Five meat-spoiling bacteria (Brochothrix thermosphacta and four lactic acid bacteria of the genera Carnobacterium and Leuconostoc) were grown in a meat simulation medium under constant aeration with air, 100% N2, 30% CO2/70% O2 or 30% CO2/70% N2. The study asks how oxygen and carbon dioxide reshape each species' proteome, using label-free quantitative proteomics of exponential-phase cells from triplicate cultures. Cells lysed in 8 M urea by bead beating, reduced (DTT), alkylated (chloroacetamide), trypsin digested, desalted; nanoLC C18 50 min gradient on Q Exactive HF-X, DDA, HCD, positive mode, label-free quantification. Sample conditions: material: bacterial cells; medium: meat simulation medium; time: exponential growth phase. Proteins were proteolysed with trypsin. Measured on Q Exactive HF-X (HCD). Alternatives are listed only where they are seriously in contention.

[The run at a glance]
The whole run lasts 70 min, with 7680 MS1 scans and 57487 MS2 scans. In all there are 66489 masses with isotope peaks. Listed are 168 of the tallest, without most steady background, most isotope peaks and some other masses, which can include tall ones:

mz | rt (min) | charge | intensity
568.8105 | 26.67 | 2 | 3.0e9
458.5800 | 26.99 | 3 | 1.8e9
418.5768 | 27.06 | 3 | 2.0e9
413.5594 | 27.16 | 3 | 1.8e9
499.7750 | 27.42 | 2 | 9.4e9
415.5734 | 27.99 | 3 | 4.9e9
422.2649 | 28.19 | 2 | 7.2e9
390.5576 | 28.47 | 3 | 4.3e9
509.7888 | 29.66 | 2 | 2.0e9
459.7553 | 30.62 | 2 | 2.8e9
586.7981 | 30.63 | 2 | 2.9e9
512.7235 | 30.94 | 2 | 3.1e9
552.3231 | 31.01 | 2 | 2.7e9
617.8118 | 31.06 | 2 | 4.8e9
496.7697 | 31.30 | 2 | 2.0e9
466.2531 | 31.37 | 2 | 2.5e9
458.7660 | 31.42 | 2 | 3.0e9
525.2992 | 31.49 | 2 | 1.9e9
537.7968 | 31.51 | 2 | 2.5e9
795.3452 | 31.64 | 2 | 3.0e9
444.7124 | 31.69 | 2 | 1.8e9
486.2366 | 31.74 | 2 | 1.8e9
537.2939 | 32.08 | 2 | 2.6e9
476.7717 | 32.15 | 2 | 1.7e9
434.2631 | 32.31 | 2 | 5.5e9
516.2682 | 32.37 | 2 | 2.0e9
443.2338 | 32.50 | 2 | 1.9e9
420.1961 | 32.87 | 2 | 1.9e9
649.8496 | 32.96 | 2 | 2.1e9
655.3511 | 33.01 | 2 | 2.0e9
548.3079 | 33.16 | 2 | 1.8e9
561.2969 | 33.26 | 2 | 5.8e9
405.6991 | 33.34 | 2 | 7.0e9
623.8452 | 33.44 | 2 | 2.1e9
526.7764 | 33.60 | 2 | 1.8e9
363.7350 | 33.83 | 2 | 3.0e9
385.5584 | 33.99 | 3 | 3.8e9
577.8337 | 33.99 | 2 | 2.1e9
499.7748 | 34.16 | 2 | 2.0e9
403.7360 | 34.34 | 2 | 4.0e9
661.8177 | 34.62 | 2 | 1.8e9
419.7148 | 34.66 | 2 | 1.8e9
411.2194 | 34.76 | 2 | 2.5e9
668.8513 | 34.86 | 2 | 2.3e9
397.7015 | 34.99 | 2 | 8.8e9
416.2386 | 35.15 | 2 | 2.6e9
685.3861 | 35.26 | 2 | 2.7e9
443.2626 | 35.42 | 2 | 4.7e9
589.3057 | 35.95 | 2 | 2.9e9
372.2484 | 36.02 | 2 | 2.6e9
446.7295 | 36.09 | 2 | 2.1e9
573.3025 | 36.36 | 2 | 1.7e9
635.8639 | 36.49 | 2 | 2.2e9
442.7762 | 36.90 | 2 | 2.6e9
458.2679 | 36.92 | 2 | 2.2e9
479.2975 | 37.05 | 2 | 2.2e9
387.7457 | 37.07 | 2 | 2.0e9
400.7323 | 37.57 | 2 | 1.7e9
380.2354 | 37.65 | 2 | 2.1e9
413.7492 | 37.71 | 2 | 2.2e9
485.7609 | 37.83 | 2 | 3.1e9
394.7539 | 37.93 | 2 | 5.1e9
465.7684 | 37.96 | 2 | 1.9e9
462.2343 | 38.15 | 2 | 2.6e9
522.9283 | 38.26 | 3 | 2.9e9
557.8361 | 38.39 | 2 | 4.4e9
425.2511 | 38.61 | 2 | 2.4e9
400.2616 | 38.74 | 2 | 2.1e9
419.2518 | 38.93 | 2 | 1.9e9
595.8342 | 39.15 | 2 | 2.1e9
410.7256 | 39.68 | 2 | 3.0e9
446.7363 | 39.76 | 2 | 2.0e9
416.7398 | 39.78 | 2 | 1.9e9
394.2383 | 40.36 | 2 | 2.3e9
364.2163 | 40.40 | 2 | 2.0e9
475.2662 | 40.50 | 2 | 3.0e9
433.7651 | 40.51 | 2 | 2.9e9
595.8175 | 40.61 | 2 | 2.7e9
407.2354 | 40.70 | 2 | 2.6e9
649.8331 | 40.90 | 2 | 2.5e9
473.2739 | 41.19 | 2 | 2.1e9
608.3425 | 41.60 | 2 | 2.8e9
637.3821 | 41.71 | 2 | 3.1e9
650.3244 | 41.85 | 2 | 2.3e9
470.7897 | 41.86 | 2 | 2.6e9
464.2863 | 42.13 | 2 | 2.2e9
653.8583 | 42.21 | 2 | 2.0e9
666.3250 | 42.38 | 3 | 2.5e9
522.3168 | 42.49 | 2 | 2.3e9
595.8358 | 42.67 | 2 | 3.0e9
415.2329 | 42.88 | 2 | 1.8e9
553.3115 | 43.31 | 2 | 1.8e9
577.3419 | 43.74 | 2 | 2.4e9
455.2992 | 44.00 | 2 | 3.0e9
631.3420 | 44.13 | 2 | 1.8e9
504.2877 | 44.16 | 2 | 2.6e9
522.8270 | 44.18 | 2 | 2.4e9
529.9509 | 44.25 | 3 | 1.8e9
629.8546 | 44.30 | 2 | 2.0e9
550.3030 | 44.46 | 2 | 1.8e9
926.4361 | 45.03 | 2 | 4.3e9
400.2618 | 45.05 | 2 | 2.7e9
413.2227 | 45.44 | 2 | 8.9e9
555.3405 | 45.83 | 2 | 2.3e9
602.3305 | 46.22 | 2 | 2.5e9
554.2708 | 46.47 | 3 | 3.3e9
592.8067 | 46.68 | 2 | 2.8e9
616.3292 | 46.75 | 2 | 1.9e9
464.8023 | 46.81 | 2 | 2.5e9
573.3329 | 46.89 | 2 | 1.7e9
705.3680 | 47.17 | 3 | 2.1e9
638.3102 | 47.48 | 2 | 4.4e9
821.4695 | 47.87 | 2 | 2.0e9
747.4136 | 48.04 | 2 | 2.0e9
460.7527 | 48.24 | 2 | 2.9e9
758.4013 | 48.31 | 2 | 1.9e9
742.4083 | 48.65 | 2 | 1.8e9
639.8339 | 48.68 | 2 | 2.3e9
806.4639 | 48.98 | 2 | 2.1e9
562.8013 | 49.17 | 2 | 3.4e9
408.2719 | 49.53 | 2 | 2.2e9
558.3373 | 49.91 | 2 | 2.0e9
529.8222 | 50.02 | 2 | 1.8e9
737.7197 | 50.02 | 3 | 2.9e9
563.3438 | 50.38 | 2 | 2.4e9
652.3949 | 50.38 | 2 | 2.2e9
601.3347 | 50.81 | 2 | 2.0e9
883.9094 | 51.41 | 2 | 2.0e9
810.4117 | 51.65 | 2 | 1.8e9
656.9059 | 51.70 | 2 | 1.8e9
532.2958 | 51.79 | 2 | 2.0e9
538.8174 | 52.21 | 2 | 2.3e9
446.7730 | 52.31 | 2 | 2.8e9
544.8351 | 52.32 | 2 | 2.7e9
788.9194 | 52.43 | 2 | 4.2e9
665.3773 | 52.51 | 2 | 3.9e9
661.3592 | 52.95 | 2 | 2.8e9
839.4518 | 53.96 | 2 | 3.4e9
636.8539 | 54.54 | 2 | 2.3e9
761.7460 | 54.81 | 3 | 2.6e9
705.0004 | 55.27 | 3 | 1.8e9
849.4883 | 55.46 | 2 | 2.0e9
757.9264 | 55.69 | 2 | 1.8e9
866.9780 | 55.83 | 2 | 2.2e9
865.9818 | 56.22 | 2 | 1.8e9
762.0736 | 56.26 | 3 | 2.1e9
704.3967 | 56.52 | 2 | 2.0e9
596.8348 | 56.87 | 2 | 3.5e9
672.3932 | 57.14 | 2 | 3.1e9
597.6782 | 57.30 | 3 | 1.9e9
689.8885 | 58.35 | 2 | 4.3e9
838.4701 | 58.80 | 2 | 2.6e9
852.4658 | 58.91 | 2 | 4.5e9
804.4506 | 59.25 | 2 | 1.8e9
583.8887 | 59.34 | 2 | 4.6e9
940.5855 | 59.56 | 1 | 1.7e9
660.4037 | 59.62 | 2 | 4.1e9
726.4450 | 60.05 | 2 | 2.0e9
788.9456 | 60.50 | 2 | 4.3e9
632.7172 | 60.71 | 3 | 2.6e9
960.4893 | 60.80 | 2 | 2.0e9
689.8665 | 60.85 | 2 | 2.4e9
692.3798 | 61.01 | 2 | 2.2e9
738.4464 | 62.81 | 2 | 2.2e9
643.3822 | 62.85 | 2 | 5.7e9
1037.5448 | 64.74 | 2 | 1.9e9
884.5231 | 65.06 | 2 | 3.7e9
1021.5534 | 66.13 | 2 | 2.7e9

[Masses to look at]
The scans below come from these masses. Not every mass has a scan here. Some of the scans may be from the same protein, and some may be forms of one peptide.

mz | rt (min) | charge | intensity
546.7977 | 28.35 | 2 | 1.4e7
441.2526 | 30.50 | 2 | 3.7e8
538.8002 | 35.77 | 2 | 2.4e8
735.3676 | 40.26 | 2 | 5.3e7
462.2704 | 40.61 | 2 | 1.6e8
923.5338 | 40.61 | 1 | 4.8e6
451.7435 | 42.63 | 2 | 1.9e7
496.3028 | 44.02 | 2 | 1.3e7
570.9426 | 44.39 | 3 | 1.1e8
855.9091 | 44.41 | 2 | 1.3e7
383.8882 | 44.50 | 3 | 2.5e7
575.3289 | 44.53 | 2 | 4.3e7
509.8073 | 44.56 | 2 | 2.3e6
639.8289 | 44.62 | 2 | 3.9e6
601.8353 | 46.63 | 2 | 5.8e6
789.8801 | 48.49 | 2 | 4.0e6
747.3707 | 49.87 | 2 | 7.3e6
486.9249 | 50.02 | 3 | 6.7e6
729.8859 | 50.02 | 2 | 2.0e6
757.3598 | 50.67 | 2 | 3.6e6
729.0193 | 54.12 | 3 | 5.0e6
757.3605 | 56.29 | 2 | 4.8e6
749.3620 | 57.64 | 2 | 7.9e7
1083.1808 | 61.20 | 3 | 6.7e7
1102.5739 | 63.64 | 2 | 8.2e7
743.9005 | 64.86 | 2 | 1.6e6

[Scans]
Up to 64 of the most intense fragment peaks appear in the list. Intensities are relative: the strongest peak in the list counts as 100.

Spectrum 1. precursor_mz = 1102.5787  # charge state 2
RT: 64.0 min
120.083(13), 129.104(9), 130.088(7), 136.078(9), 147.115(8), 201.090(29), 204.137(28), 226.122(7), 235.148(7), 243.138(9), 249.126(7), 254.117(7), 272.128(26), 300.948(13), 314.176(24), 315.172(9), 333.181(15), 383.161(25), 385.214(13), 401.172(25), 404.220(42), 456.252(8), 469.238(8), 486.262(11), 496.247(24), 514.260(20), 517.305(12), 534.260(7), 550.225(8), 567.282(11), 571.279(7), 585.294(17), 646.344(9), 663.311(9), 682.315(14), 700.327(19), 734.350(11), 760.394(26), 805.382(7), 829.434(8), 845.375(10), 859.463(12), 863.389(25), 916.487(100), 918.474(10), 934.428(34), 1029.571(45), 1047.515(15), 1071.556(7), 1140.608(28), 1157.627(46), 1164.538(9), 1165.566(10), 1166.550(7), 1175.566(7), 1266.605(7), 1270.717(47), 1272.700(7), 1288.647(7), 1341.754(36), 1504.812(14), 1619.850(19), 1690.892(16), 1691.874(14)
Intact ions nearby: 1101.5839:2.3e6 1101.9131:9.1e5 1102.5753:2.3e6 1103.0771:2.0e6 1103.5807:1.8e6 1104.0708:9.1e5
Likeliest peptide: EAAELADYAIQIGVNEIAEGK
Posterior probability: 0.99
Other contenders: -
Peak annotations: 147.115 = y1; 204.137 = y2; 333.181 = y3; 404.220 = y4; 517.305 = y5; 646.344 = y6; 760.394 = y7; 859.463 = y8; 916.487 = y9; 1029.571 = y10; 1157.627 = y11; 1270.717 = y12; 1341.754 = y13; 1504.812 = y14; 1619.850 = y15; 1690.892 = y16; 201.090 = b2; 272.128 = b3; 401.172 = b4; 514.260 = b5; 585.294 = b6; 700.327 = b7; 863.389 = b8; 934.428 = b9; 1047.515 = b10; 1175.566 = b11; 129.104 = y1-H2O; 130.088 = y1-NH3; 315.172 = y3-H2O; 1140.608 = y11-NH3; 254.117 = b3-H2O; 383.161 = b4-H2O; 496.247 = b5-H2O; 567.282 = b6-H2O; 682.315 = b7-H2O; 845.375 = b8-H2O; 486.262 = a5; 243.138 = int EL; 314.176 = int AEL; 385.214 = int AAEL; 456.252 = int VNEI; 136.078 = Y immonium

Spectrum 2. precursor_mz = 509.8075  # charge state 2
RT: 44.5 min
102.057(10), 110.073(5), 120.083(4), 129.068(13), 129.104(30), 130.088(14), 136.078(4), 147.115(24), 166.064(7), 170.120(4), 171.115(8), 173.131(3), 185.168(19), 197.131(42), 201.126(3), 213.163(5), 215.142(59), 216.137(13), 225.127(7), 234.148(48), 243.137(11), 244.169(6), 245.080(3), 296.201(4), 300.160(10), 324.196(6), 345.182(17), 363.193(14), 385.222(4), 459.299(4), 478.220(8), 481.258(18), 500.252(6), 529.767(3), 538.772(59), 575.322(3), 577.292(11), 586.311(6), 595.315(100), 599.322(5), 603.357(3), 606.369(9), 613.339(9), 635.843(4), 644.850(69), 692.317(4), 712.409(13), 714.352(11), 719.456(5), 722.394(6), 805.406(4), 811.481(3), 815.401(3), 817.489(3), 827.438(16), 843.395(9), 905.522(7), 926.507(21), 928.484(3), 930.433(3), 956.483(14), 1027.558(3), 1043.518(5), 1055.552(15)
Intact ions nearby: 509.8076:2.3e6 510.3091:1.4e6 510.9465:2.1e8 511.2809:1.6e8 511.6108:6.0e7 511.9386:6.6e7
Likeliest peptide: LGELFSKPK
Posterior probability: 0.90
Other contenders: -
Peak annotations: 147.115 = y1; 244.169 = y2; 459.299 = y4; 606.369 = y5; 719.456 = y6; 905.522 = y8; 171.115 = b2; 300.160 = b3; 129.104 = y1-H2O; 130.088 = y1-NH3; 102.057 = E immonium; 120.083 = F immonium

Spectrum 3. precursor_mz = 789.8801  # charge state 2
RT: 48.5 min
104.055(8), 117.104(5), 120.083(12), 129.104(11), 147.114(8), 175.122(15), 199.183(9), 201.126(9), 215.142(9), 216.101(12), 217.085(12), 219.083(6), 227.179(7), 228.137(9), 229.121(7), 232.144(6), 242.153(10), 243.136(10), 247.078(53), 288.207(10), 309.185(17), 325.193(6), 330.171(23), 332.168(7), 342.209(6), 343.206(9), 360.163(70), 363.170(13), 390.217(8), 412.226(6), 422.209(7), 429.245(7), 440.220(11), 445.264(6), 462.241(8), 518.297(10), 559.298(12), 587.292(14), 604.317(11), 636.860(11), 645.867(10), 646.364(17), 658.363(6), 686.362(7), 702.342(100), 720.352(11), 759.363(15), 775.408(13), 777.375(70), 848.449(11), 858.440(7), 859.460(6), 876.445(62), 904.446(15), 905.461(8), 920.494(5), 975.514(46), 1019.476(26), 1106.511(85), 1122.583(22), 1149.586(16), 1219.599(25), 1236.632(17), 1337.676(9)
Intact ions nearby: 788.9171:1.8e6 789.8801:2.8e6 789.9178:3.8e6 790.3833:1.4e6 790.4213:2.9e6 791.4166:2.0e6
Likeliest peptide: MDLLSDEEQTEIR
Posterior probability: 0.99
Other contenders: -
Peak annotations: 175.122 = y1; 288.207 = y2; 518.297 = y4; 646.364 = y5; 775.408 = y6; 904.446 = y7; 1019.476 = y8; 1106.511 = y9; 1219.599 = y10; 247.078 = b2; 360.163 = b3; 219.083 = a2; 332.168 = a3; 342.209 = int DLL; 104.055 = M immonium

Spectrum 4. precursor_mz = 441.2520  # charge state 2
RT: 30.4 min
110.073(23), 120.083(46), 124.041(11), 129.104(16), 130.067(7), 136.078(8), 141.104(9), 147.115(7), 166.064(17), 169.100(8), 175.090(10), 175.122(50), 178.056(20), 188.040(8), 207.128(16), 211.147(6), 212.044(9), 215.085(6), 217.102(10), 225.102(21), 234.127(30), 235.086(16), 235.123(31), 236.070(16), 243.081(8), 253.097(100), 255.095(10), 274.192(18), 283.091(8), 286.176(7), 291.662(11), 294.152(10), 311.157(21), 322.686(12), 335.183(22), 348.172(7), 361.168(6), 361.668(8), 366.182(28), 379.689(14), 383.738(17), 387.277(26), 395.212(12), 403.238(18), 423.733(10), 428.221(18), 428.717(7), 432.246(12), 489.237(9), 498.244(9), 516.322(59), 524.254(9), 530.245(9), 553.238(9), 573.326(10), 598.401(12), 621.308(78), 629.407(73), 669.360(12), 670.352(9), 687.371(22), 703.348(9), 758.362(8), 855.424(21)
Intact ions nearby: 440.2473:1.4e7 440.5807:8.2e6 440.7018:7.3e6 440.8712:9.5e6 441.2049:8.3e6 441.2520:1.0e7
Likeliest peptide: DHLIVER
Posterior probability: 0.99
Other contenders: -
Peak annotations: 175.122 = y1; 403.238 = y3; 516.322 = y4; 629.407 = y5; 383.738 = y6++; 253.097 = b2; 366.182 = b3; 235.086 = b2-H2O; 348.172 = b3-H2O; 225.102 = a2; 432.246 = precursor-H2O++; 110.073 = H immonium

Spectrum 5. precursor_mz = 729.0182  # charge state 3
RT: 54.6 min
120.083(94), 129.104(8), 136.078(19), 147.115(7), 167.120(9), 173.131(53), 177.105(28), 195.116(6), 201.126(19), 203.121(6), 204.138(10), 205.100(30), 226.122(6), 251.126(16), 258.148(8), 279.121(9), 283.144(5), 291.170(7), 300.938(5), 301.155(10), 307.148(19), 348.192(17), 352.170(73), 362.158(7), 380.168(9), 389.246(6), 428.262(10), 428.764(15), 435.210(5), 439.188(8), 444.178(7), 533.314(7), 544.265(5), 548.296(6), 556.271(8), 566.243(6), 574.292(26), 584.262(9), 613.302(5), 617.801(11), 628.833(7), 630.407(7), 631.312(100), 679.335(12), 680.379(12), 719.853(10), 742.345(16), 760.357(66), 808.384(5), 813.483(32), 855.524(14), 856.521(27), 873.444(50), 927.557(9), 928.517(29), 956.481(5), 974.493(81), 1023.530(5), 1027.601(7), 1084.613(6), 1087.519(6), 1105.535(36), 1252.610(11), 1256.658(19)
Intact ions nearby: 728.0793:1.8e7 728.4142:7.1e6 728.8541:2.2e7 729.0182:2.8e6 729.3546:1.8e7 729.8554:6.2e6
Likeliest peptide: unknown

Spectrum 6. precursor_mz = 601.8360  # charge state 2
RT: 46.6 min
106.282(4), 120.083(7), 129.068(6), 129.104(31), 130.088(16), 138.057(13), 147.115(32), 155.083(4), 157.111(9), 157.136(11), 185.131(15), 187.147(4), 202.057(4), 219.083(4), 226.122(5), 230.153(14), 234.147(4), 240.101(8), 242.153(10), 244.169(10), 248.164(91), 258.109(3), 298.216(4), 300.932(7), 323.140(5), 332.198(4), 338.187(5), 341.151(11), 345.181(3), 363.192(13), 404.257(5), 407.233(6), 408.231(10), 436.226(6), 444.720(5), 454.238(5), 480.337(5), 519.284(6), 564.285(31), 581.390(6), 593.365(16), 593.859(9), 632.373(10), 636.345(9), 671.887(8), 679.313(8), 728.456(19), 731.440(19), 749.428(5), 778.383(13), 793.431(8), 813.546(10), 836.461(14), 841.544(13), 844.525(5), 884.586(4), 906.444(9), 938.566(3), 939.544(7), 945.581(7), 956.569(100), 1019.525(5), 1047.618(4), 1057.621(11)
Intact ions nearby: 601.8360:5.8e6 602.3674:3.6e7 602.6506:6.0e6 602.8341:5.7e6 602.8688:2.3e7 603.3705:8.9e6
Likeliest peptide: D[Dehydrated]GVISLTQYPK
Posterior probability: 0.35
Other contenders: -
Peak annotations: 147.115 = y1; 244.169 = y2; 407.233 = y3; 636.345 = y5; 749.428 = y6; 836.461 = y7; 454.238 = b5; 129.104 = y1-H2O; 130.088 = y1-NH3; 436.226 = b5-H2O; 226.122 = a3

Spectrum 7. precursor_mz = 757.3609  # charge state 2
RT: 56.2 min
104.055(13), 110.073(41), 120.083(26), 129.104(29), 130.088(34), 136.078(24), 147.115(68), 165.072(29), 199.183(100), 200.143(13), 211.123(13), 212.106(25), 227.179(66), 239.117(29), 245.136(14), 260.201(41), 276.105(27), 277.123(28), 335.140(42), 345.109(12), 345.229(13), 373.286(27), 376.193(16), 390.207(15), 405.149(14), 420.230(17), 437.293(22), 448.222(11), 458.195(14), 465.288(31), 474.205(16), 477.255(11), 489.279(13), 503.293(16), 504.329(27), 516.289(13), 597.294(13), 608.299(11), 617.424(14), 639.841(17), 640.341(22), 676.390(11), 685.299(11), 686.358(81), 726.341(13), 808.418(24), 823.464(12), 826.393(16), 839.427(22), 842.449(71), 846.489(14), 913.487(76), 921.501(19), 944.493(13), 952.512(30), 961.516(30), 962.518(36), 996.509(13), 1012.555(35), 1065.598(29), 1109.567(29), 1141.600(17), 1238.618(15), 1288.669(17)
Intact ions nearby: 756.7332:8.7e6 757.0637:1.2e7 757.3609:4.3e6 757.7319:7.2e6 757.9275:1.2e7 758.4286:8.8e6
Likeliest peptide: M[Oxidation]QEGMLSLMQMAK
Posterior probability: 0.99
Other contenders: -
Peak annotations: 147.115 = y1; 477.255 = y4; 608.299 = y5; 808.418 = y7; 921.501 = y8; 1109.567 = y10; 1238.618 = y11; 276.105 = b2; 405.149 = b3; 129.104 = y1-H2O; 130.088 = y1-NH3; 200.143 = y2-H2O; 212.106 = b2-CH4SO; 104.055 = M immonium
Apparently also in the isolation window: ILFEVAGVPEDVAR, 2+, precursor 757.93. Ions: 227.179 = b2; 345.229 = y3; 503.293 = b4; 686.358 = y6; 842.449 = y8; 913.487 = y9; 1012.555 = y10; 1141.600 = y11; 1288.669 = y12

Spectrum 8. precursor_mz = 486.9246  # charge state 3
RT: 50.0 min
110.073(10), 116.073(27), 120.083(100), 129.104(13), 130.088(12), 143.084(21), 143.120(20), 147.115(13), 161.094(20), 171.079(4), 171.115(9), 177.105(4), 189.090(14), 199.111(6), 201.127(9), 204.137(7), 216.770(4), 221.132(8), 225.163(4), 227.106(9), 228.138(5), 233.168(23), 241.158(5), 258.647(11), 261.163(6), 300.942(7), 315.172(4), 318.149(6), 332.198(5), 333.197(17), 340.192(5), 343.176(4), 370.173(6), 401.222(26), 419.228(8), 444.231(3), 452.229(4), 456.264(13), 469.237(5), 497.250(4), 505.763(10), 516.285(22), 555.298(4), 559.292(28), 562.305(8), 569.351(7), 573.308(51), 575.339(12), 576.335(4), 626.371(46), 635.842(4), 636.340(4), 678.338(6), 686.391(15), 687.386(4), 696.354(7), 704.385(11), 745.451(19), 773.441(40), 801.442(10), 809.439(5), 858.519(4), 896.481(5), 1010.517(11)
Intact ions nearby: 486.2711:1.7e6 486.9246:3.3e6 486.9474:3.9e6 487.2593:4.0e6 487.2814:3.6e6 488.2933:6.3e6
Likeliest peptide: STFLNSLHPEWK
Posterior probability: 0.99
Other contenders: -
Peak annotations: 147.115 = y1; 333.197 = y2; 559.292 = y4; 696.354 = y5; 809.439 = y6; 896.481 = y7; 1010.517 = y8; 505.763 = y8++; 562.305 = y9++; 635.842 = y10++; 189.090 = b2; 129.104 = y1-H2O; 130.088 = y1-NH3; 444.231 = y3-H2O; 678.338 = y5-H2O; 497.250 = y8-NH3++; 171.079 = b2-H2O; 318.149 = b3-H2O; 161.094 = a2; 315.172 = int LNS; 452.229 = int NSLH; 110.073 = H immonium; 120.083 = F immonium; 636.340 = y10++ isotope
Apparently also in the isolation window: RGEILGFLGPSGAGK, 3+, precursor 486.95. Ions: 204.137 = y2; 332.198 = y4; 343.176 = b3; 419.228 = y5; 456.264 = b4; 516.285 = y6; 569.351 = b5; 573.308 = y7; 626.371 = b6; 686.391 = y8; 773.441 = b7

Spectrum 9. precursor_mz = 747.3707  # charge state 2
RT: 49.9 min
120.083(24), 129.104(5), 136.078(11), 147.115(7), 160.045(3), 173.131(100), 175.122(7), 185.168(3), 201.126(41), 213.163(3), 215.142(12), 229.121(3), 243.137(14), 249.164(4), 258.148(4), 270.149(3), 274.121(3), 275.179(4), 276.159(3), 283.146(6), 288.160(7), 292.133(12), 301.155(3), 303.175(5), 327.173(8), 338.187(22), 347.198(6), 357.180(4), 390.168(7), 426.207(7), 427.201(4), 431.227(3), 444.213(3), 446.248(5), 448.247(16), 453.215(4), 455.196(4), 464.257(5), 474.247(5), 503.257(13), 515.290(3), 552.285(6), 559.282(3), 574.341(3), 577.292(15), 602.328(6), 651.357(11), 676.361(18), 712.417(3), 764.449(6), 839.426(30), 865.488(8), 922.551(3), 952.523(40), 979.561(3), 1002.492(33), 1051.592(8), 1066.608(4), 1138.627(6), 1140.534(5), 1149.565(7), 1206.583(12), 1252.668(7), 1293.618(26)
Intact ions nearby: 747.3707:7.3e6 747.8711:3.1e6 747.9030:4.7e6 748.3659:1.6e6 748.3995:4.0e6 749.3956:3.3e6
Likeliest peptide: SLSGFYYVETAEK
Posterior probability: 0.99
Other contenders: -
Peak annotations: 147.115 = y1; 276.159 = y2; 347.198 = y3; 448.247 = y4; 577.292 = y5; 676.361 = y6; 839.426 = y7; 1002.492 = y8; 1149.565 = y9; 1206.583 = y10; 1293.618 = y11; 201.126 = b2; 288.160 = b3; 129.104 = y1-H2O; 258.148 = y2-H2O; 559.282 = y5-H2O; 270.149 = b3-H2O; 327.173 = b4-H2O; 173.131 = a2; 229.121 = int VE; 274.121 = int SGF-H2O; 292.133 = int SGF; 426.207 = int YYV; 455.196 = int SGFY; 120.083 = F immonium; 136.078 = Y immonium

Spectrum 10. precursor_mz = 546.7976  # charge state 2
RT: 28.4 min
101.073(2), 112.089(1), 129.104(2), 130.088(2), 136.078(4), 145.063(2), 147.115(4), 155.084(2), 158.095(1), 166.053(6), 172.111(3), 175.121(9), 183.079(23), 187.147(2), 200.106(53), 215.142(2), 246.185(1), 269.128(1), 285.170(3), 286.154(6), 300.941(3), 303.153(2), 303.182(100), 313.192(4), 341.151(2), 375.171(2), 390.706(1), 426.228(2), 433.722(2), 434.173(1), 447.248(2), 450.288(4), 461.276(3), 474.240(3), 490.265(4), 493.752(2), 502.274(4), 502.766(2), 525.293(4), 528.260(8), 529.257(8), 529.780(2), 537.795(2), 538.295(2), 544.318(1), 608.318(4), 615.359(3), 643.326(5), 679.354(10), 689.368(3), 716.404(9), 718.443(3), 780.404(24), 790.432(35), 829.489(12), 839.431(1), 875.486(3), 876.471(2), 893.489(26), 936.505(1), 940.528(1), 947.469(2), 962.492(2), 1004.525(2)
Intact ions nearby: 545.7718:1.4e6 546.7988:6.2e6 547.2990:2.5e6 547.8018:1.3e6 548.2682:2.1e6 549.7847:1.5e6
Likeliest peptide: AQLTAM[Oxidation]NTVK
Posterior probability: 0.99
Other contenders: -
Peak annotations: 147.115 = y1; 246.185 = y2; 461.276 = y4; 608.318 = y5; 679.354 = y6; 780.404 = y7; 390.706 = y7++; 893.489 = y8; 447.248 = y8++; 200.106 = b2; 313.192 = b3; 129.104 = y1-H2O; 130.088 = y1-NH3; 544.318 = y5-CH4SO; 615.359 = y6-CH4SO; 716.404 = y7-CH4SO; 829.489 = y8-CH4SO; 875.486 = y8-H2O; 876.471 = y8-NH3; 1004.525 = y9-NH3; 502.274 = y9-H2O++; 502.766 = y9-NH3++; 183.079 = b2-NH3; 172.111 = a2; 537.795 = precursor-H2O++; 434.173 = int TAM[Oxidation]N; 101.073 = Q immonium; 538.295 = precursor-H2O++ isotope

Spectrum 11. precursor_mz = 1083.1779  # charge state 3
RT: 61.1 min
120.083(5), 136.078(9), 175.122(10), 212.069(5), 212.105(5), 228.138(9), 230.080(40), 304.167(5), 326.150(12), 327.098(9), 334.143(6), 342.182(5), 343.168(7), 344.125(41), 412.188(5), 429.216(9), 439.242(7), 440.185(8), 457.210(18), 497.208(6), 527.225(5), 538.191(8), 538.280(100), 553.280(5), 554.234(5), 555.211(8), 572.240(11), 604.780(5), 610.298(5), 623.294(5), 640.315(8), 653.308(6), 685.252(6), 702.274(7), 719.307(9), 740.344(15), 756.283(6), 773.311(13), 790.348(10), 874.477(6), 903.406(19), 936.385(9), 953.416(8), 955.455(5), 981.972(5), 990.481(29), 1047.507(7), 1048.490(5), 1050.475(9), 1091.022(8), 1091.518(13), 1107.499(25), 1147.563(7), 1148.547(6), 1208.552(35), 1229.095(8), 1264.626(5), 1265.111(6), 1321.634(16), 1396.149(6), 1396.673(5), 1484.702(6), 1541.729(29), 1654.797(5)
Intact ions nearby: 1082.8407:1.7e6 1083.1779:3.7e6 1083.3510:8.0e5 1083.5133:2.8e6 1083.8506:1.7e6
Likeliest peptide: DNNLDFAYISNPNNIGYITGFYSDPHER via the M+1 peak
Posterior probability: 0.98
Other contenders: -
Peak annotations: 175.122 = y1; 304.167 = y2; 538.280 = y4; 653.308 = y5; 740.344 = y6; 903.406 = y7; 1050.475 = y8; 1107.499 = y9; 1208.552 = y10; 604.780 = y10++; 1321.634 = y11; 1484.702 = y12; 1541.729 = y13; 1654.797 = y14; 990.481 = y17++; 1047.507 = y18++; 1091.022 = y19++; 1147.563 = y20++; 1229.095 = y21++; 1264.626 = y22++; 230.080 = b2; 344.125 = b3; 457.210 = b4; 572.240 = b5; 719.307 = b6; 790.348 = b7; 953.416 = b8; 981.972 = y17-NH3++; 212.069 = b2-H2O; 327.098 = b3-NH3; 440.185 = b4-NH3; 554.234 = b5-H2O; 555.211 = b5-NH3; 936.385 = b8-NH3; 1048.490 = b9-H2O; 429.216 = a4; 212.105 = int NP; 228.138 = int NL; 326.150 = int NPN; 334.143 = int DFA; 342.182 = int NNL; 343.168 = int NLD; 497.208 = int DFAY; 120.083 = F immonium; 136.078 = Y immonium; 1091.518 = y19++ isotope

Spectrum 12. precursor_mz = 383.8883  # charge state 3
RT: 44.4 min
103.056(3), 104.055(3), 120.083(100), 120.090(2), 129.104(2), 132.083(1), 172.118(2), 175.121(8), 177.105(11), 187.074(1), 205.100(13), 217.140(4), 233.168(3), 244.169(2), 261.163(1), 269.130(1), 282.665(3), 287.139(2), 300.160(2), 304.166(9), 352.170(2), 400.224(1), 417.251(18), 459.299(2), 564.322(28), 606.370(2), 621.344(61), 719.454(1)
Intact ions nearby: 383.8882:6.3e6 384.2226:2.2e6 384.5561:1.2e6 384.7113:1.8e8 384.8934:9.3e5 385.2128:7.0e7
Against scan 2, this peptide measures about 131.04 Da heavier. Recurring here: scan 2's y2, y4, y5 and y6.
Likeliest peptide: MLGELFSKPK
Posterior probability: 0.90
Other contenders: -
Peak annotations: 244.169 = y2; 459.299 = y4; 606.370 = y5; 719.454 = y6; 217.140 = a2; 104.055 = M immonium; 120.083 = F immonium

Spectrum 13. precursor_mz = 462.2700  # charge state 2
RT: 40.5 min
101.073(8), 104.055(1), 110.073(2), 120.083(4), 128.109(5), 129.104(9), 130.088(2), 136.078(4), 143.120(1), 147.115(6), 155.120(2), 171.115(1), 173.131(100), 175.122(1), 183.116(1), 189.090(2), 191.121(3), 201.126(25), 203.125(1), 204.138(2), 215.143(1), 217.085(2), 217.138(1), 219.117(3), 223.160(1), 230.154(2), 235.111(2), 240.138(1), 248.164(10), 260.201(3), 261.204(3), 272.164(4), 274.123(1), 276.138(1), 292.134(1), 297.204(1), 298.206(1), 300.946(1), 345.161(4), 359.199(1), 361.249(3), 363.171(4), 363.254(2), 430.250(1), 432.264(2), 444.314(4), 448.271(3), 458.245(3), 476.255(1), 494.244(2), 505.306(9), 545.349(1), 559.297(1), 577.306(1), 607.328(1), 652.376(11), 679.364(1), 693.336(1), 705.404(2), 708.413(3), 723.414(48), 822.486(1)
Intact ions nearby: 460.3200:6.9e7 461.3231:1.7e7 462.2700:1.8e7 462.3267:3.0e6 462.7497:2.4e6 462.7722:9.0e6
Likeliest peptide: TVAFGSITK
Posterior probability: 0.99
Other contenders: -
Peak annotations: 147.115 = y1; 248.164 = y2; 361.249 = y3; 505.306 = y5; 652.376 = y6; 723.414 = y7; 822.486 = y8; 201.126 = b2; 272.164 = b3; 476.255 = b5; 129.104 = y1-H2O; 130.088 = y1-NH3; 230.154 = y2-H2O; 705.404 = y7-H2O; 183.116 = b2-H2O; 458.245 = b5-H2O; 173.131 = a2; 143.120 = int VA-CO; 171.115 = int VA; 191.121 = int AF-CO; 215.143 = int IT; 219.117 = int AF; 274.123 = int FGS-H2O; 276.138 = int AFG; 292.134 = int FGS; 359.199 = int GSIT; 363.171 = int AFGS; 120.083 = F immonium

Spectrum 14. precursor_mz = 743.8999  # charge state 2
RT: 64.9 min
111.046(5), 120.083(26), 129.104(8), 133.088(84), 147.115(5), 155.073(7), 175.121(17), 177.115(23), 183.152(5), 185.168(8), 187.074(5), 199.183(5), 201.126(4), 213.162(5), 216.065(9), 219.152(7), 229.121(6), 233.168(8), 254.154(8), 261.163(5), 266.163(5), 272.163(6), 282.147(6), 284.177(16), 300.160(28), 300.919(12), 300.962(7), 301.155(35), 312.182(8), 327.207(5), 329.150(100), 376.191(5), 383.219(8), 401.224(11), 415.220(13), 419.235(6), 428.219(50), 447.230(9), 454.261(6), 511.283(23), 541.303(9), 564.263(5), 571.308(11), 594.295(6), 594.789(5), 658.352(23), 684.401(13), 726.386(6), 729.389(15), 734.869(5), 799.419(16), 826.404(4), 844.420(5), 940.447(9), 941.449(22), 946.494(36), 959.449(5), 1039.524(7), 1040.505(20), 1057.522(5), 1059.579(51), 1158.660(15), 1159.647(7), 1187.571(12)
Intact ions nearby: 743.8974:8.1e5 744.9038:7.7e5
Likeliest peptide: [Carbamyl]-GDLVLFDLGVMHK
Posterior probability: 0.85
Other contenders: -
Peak annotations: 147.115 = y1; 284.177 = y2; 415.220 = y3; 571.308 = y5; 684.401 = y6; 799.419 = y7; 946.494 = y8; 1059.579 = y9; 1158.660 = y10; 216.065 = b2; 329.150 = b3; 428.219 = b4; 541.303 = b5; 129.104 = y1-H2O; 266.163 = y2-H2O; 301.155 = a3; 185.168 = int LV-CO; 201.126 = int DL-CO; 213.162 = int LV; 229.121 = int DL; 233.168 = int LF-CO; 261.163 = int LF; 376.191 = int LFD; 401.224 = int LGVM; 120.083 = F immonium

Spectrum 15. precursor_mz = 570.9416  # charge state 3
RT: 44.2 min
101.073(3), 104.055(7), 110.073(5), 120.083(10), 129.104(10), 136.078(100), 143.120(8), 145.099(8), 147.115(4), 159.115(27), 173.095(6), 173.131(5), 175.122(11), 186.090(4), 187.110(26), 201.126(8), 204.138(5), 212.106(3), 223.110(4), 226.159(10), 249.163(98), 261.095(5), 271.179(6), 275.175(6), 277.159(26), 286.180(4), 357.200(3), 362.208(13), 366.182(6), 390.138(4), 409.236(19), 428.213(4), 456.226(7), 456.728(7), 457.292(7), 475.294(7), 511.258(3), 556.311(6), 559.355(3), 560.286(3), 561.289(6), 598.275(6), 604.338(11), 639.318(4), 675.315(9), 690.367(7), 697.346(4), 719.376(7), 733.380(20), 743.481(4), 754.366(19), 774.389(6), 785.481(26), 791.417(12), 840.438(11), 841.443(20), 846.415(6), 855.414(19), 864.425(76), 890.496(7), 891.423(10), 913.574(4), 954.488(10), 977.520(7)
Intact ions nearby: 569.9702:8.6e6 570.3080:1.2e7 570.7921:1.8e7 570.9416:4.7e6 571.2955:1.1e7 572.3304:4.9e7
Likeliest peptide: QTIADAGYGDYFPHR
Posterior probability: 0.90
Other contenders: -
Peak annotations: 175.122 = y1; 409.236 = y3; 719.376 = y5; 891.423 = y7; 212.106 = b2-H2O; 511.258 = b5-H2O; 639.318 = b7-H2O; 101.073 = a1; 110.073 = H immonium; 120.083 = F immonium; 136.078 = Y immonium

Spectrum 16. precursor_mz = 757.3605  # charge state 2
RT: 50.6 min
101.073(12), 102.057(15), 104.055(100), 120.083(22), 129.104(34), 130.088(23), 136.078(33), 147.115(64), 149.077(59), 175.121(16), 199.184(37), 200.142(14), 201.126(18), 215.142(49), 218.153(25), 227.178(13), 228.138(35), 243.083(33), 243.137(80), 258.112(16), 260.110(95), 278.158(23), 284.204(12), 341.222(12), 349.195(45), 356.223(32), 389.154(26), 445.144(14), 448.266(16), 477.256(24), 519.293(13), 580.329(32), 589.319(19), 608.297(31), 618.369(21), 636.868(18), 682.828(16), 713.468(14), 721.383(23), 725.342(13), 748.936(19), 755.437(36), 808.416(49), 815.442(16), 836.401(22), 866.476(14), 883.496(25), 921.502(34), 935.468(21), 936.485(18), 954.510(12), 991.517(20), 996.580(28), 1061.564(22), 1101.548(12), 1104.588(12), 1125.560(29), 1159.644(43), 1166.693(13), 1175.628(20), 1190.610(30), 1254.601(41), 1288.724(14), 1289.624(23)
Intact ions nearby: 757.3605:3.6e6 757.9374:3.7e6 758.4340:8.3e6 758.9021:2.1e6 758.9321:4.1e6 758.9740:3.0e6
Same precursor as scan 7, but 6 min earlier. A modification may sit on another residue here, which would move the fragments between the two sites. The peaks in common include that scan's y1, y4, y5, y7 and y8.
Likeliest peptide: MQEGM[Oxidation]LSLMQMAK
Posterior probability: 0.99
Other contenders: -
Peak annotations: 147.115 = y1; 218.153 = y2; 349.195 = y3; 477.256 = y4; 608.297 = y5; 721.383 = y6; 808.416 = y7; 921.502 = y8; 1125.560 = y10; 1254.601 = y11; 260.110 = b2; 389.154 = b3; 129.104 = y1-H2O; 130.088 = y1-NH3; 200.142 = y2-H2O; 201.126 = y2-NH3; 1061.564 = y10-CH4SO; 1190.610 = y11-CH4SO; 682.828 = y12-H2O++; 243.083 = b2-NH3; 101.073 = Q immonium; 102.057 = E immonium; 104.055 = M immonium
Apparently also in the isolation window: ELIYLQHGIVAMK, 2+, precursor 757.93. Ions: 243.137 = b2; 278.158 = y2; 356.223 = b3; 448.266 = y4; 618.369 = y6; 755.437 = y7; 883.496 = y8; 996.580 = y9; 1159.644 = y10

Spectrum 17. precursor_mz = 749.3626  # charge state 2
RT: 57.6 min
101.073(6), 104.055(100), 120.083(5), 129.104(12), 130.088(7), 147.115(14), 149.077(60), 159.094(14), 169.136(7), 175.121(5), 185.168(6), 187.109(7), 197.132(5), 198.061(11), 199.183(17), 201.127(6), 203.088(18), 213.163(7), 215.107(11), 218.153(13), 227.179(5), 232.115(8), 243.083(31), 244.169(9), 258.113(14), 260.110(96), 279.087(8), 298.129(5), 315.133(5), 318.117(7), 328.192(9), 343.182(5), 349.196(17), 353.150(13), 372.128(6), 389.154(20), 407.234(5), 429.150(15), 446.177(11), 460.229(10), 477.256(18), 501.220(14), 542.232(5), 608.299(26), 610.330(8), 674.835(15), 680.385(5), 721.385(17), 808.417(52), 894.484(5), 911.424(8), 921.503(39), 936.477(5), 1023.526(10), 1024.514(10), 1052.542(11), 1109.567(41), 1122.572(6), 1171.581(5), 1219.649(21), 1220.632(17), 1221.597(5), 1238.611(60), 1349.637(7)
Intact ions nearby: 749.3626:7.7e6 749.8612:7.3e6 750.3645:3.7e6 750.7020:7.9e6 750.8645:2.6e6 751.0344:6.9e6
Compared with scan 16, this peptide measures about 16.00 Da lighter. Recurring here: scan 16's y1, y2, y3, y4, y5, y6, y7 and y8. Moved by the same mass: scan 16's y10 to 1109.567, y11 to 1238.611.
Likeliest peptide: MQEGMLSLMQMAK
Posterior probability: 0.99
Other contenders: -
Peak annotations: 147.115 = y1; 218.153 = y2; 349.196 = y3; 477.256 = y4; 608.299 = y5; 721.385 = y6; 808.417 = y7; 921.503 = y8; 1052.542 = y9; 1109.567 = y10; 1238.611 = y11; 260.110 = b2; 389.154 = b3; 446.177 = b4; 129.104 = y1-H2O; 130.088 = y1-NH3; 201.127 = y2-NH3; 460.229 = y4-NH3; 1349.637 = y12-NH3; 674.835 = y12-H2O++; 243.083 = b2-NH3; 372.128 = b3-NH3; 429.150 = b4-NH3; 232.115 = a2; 203.088 = int MA; 258.113 = int QE; 315.133 = int QEG; 318.117 = int EGM; 101.073 = Q immonium; 104.055 = M immonium

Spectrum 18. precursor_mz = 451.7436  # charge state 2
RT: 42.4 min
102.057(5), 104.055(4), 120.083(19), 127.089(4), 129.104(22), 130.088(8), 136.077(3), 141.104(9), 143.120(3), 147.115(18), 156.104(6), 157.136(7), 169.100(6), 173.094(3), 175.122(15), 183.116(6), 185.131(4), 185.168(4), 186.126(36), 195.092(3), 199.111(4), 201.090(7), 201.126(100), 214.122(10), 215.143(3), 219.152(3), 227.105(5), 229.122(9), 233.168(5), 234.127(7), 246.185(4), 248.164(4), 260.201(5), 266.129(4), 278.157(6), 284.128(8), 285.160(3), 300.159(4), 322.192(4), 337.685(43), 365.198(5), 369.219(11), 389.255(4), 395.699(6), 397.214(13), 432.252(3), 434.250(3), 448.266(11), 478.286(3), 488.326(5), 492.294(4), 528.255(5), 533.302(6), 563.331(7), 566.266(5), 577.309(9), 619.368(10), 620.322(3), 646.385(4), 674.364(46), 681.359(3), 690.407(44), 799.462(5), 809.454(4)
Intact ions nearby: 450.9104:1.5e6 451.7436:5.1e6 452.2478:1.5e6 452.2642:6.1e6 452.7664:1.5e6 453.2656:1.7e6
Likeliest peptide: DIPEGIMK
Posterior probability: 0.95
Other contenders: -
Peak annotations: 147.115 = y1; 278.157 = y2; 448.266 = y4; 577.309 = y5; 674.364 = y6; 337.685 = y6++; 229.122 = b2; 129.104 = y1-H2O; 130.088 = y1-NH3; 201.126 = a2; 284.128 = int PEG; 300.159 = int EGI; 397.214 = int IPEG; 528.255 = int PEGIM; 102.057 = E immonium; 104.055 = M immonium
Apparently also in the isolation window: GHAVITELTGEVK, 3+, precursor 451.92. Ions: 195.092 = b2; 246.185 = y2; 266.129 = b3; 365.198 = b4; 432.252 = y4; 478.286 = b5; 533.302 = y5; 646.385 = y6

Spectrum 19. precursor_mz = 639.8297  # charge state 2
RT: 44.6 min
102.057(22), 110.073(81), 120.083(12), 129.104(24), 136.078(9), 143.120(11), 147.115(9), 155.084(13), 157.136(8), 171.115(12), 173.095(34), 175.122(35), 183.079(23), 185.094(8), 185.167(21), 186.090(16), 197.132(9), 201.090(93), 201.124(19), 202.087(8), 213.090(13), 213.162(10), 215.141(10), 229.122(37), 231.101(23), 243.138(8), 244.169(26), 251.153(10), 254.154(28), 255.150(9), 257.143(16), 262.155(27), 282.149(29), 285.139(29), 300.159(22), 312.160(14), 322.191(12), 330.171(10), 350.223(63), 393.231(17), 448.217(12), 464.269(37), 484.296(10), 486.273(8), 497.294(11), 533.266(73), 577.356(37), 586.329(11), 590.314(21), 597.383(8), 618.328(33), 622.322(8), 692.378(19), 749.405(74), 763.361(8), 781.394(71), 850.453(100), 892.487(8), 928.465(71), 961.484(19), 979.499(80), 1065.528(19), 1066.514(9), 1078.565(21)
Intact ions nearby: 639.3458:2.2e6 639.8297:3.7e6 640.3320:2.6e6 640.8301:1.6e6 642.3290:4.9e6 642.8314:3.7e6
Likeliest peptide: EAVETGDIAAFR
Posterior probability: 0.99
Other contenders: -
Peak annotations: 175.122 = y1; 322.191 = y2; 393.231 = y3; 464.269 = y4; 577.356 = y5; 692.378 = y6; 749.405 = y7; 850.453 = y8; 979.499 = y9; 1078.565 = y10; 201.090 = b2; 300.159 = b3; 961.484 = y9-H2O; 183.079 = b2-H2O; 282.149 = b3-H2O; 102.057 = a1; 173.095 = a2; 143.120 = int AV-CO; 171.115 = int AV; 201.124 = int VE-CO; 213.090 = int ET-H2O; 229.122 = int VE; 231.101 = int ET; 312.160 = int VET-H2O; 330.171 = int VET; 120.083 = F immonium

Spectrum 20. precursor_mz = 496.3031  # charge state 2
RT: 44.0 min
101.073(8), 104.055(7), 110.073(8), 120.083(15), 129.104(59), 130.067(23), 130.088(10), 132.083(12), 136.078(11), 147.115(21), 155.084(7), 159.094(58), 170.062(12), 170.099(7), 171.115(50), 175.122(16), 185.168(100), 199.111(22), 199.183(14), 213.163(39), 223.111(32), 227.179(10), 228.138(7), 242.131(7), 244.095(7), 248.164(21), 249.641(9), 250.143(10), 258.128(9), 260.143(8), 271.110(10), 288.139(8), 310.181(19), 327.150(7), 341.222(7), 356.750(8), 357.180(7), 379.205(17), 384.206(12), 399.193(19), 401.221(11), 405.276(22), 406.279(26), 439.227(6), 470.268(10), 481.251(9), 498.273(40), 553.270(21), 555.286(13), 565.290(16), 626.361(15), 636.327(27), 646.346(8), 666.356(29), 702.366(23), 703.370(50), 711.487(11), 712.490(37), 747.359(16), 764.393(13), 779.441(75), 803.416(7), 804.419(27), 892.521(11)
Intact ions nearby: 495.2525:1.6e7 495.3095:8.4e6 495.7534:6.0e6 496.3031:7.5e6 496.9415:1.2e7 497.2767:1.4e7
Likeliest peptide: VIILNEYK
Posterior probability: 0.99
Other contenders: -
Peak annotations: 147.115 = y1; 310.181 = y2; 439.227 = y3; 553.270 = y4; 666.356 = y5; 779.441 = y6; 892.521 = y7; 213.163 = b2; 129.104 = y1-H2O; 130.088 = y1-NH3; 185.168 = a2; 341.222 = int ILN; 357.180 = int LNE; 470.268 = int ILNE; 136.078 = Y immonium
Apparently also in the isolation window: WTGFPPER, 2+, precursor 495.25. Ions: 175.122 = y1; 288.139 = b2; 401.221 = y3; 498.273 = y4; 702.366 = y6; 803.416 = y7

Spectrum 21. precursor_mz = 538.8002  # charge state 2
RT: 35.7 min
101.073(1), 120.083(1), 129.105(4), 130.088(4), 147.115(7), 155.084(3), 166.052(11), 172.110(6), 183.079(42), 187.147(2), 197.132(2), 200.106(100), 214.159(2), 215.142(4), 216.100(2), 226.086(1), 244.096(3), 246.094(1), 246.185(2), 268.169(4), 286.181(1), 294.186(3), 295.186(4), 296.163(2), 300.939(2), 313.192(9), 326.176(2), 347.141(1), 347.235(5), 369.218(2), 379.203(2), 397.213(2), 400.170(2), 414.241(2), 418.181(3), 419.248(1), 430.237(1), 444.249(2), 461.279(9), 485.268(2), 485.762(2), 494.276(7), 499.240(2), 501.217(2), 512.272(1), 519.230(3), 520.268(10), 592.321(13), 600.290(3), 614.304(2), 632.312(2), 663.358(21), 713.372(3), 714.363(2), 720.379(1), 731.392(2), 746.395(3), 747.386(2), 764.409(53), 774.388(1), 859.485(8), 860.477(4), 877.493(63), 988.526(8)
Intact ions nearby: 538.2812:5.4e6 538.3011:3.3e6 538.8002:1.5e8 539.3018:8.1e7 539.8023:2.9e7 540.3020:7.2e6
Against scan 10, the neutral mass is about 15.99 Da lighter. Recurring here: that scan's b2, b3, y1, y2 and y4. Shifted by that mass: that scan's y5 to 592.321, y6 to 663.358, y7 to 764.409, y8 to 877.493.
Likeliest peptide: AQLTAMNTVK
Posterior probability: 0.99
Other contenders: -
Peak annotations: 147.115 = y1; 246.185 = y2; 347.235 = y3; 461.279 = y4; 592.321 = y5; 663.358 = y6; 764.409 = y7; 877.493 = y8; 200.106 = b2; 313.192 = b3; 414.241 = b4; 129.105 = y1-H2O; 130.088 = y1-NH3; 444.249 = y4-NH3; 746.395 = y7-H2O; 747.386 = y7-NH3; 859.485 = y8-H2O; 988.526 = y9-NH3; 494.276 = y9-H2O++; 183.079 = b2-NH3; 296.163 = b3-NH3; 397.213 = b4-NH3; 172.110 = a2; 187.147 = int LT-CO; 197.132 = int LT-H2O; 215.142 = int LT; 216.100 = int NT; 246.094 = int MN; 268.169 = int LTA-H2O; 286.181 = int LTA; 347.141 = int MNT; 418.181 = int TAMN; 101.073 = Q immonium

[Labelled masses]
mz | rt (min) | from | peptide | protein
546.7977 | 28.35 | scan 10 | AQLTAM[Oxidation]NTVK | ykvY
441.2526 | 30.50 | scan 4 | DHLIVER | ykvY
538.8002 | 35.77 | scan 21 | AQLTAMNTVK | ykvY
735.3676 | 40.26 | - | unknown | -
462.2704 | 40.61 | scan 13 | TVAFGSITK | ykvY
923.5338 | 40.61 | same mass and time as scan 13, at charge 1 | TVAFGSITK | ykvY
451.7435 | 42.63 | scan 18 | DIPEGIMK | accD
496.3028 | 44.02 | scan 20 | VIILNEYK | rsgA
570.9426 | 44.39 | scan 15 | QTIADAGYGDYFPHR | ykvY
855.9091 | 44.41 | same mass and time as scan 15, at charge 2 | QTIADAGYGDYFPHR | ykvY
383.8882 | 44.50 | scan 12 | MLGELFSKPK | accD
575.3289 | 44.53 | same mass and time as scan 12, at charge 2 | MLGELFSKPK | accD
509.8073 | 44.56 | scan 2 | LGELFSKPK | accD
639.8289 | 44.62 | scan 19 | EAVETGDIAAFR | rsgA
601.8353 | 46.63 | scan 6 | D[Dehydrated]GVISLTQYPK (only a guess) | ykvY, if the peptide is right
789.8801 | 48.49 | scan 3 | MDLLSDEEQTEIR | rsgA
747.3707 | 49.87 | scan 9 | SLSGFYYVETAEK | rsgA
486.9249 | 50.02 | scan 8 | STFLNSLHPEWK | rsgA
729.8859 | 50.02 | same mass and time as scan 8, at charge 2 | STFLNSLHPEWK | rsgA
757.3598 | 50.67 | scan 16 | MQEGM[Oxidation]LSLMQMAK | a variant or close relative of accD
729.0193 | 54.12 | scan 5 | unknown | -
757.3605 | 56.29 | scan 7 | M[Oxidation]QEGMLSLMQMAK | a variant or close relative of accD
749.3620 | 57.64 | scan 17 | MQEGMLSLMQMAK | a variant or close relative of accD
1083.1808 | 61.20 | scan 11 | DNNLDFAYISNPNNIGYITGFYSDPHER via the M+1 peak | ykvY
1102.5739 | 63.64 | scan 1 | EAAELADYAIQIGVNEIAEGK | ykvY
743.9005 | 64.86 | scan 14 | [Carbamyl]-GDLVLFDLGVMHK | ykvY

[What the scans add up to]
- Scans 1, 4, 10, 11, 13, 14, 15 and 21: 7 peptides of Aminopeptidase P family protein (ykvY, A0A1D2LE84). These scans cover residues 14-41, 106-112, 149-169, 217-229, 238-246, 258-267 and 281-295 of its 365 residues. Scan 6 may belong here too.
- Scans 2, 7, 12, 16, 17 and 18: 4 peptides of Acetyl-coenzyme A carboxylase carboxyl transferase subunit beta (accD, A0A2X0QC85) or of its close relatives.
- Scans 3, 8, 9, 19 and 20: 5 peptides of Small ribosomal subunit biogenesis GTPase RsgA (rsgA, A0A1D2LHF2). These scans cover residues 9-21, 115-127, 140-147, 175-186 and 265-276 of its 294 residues.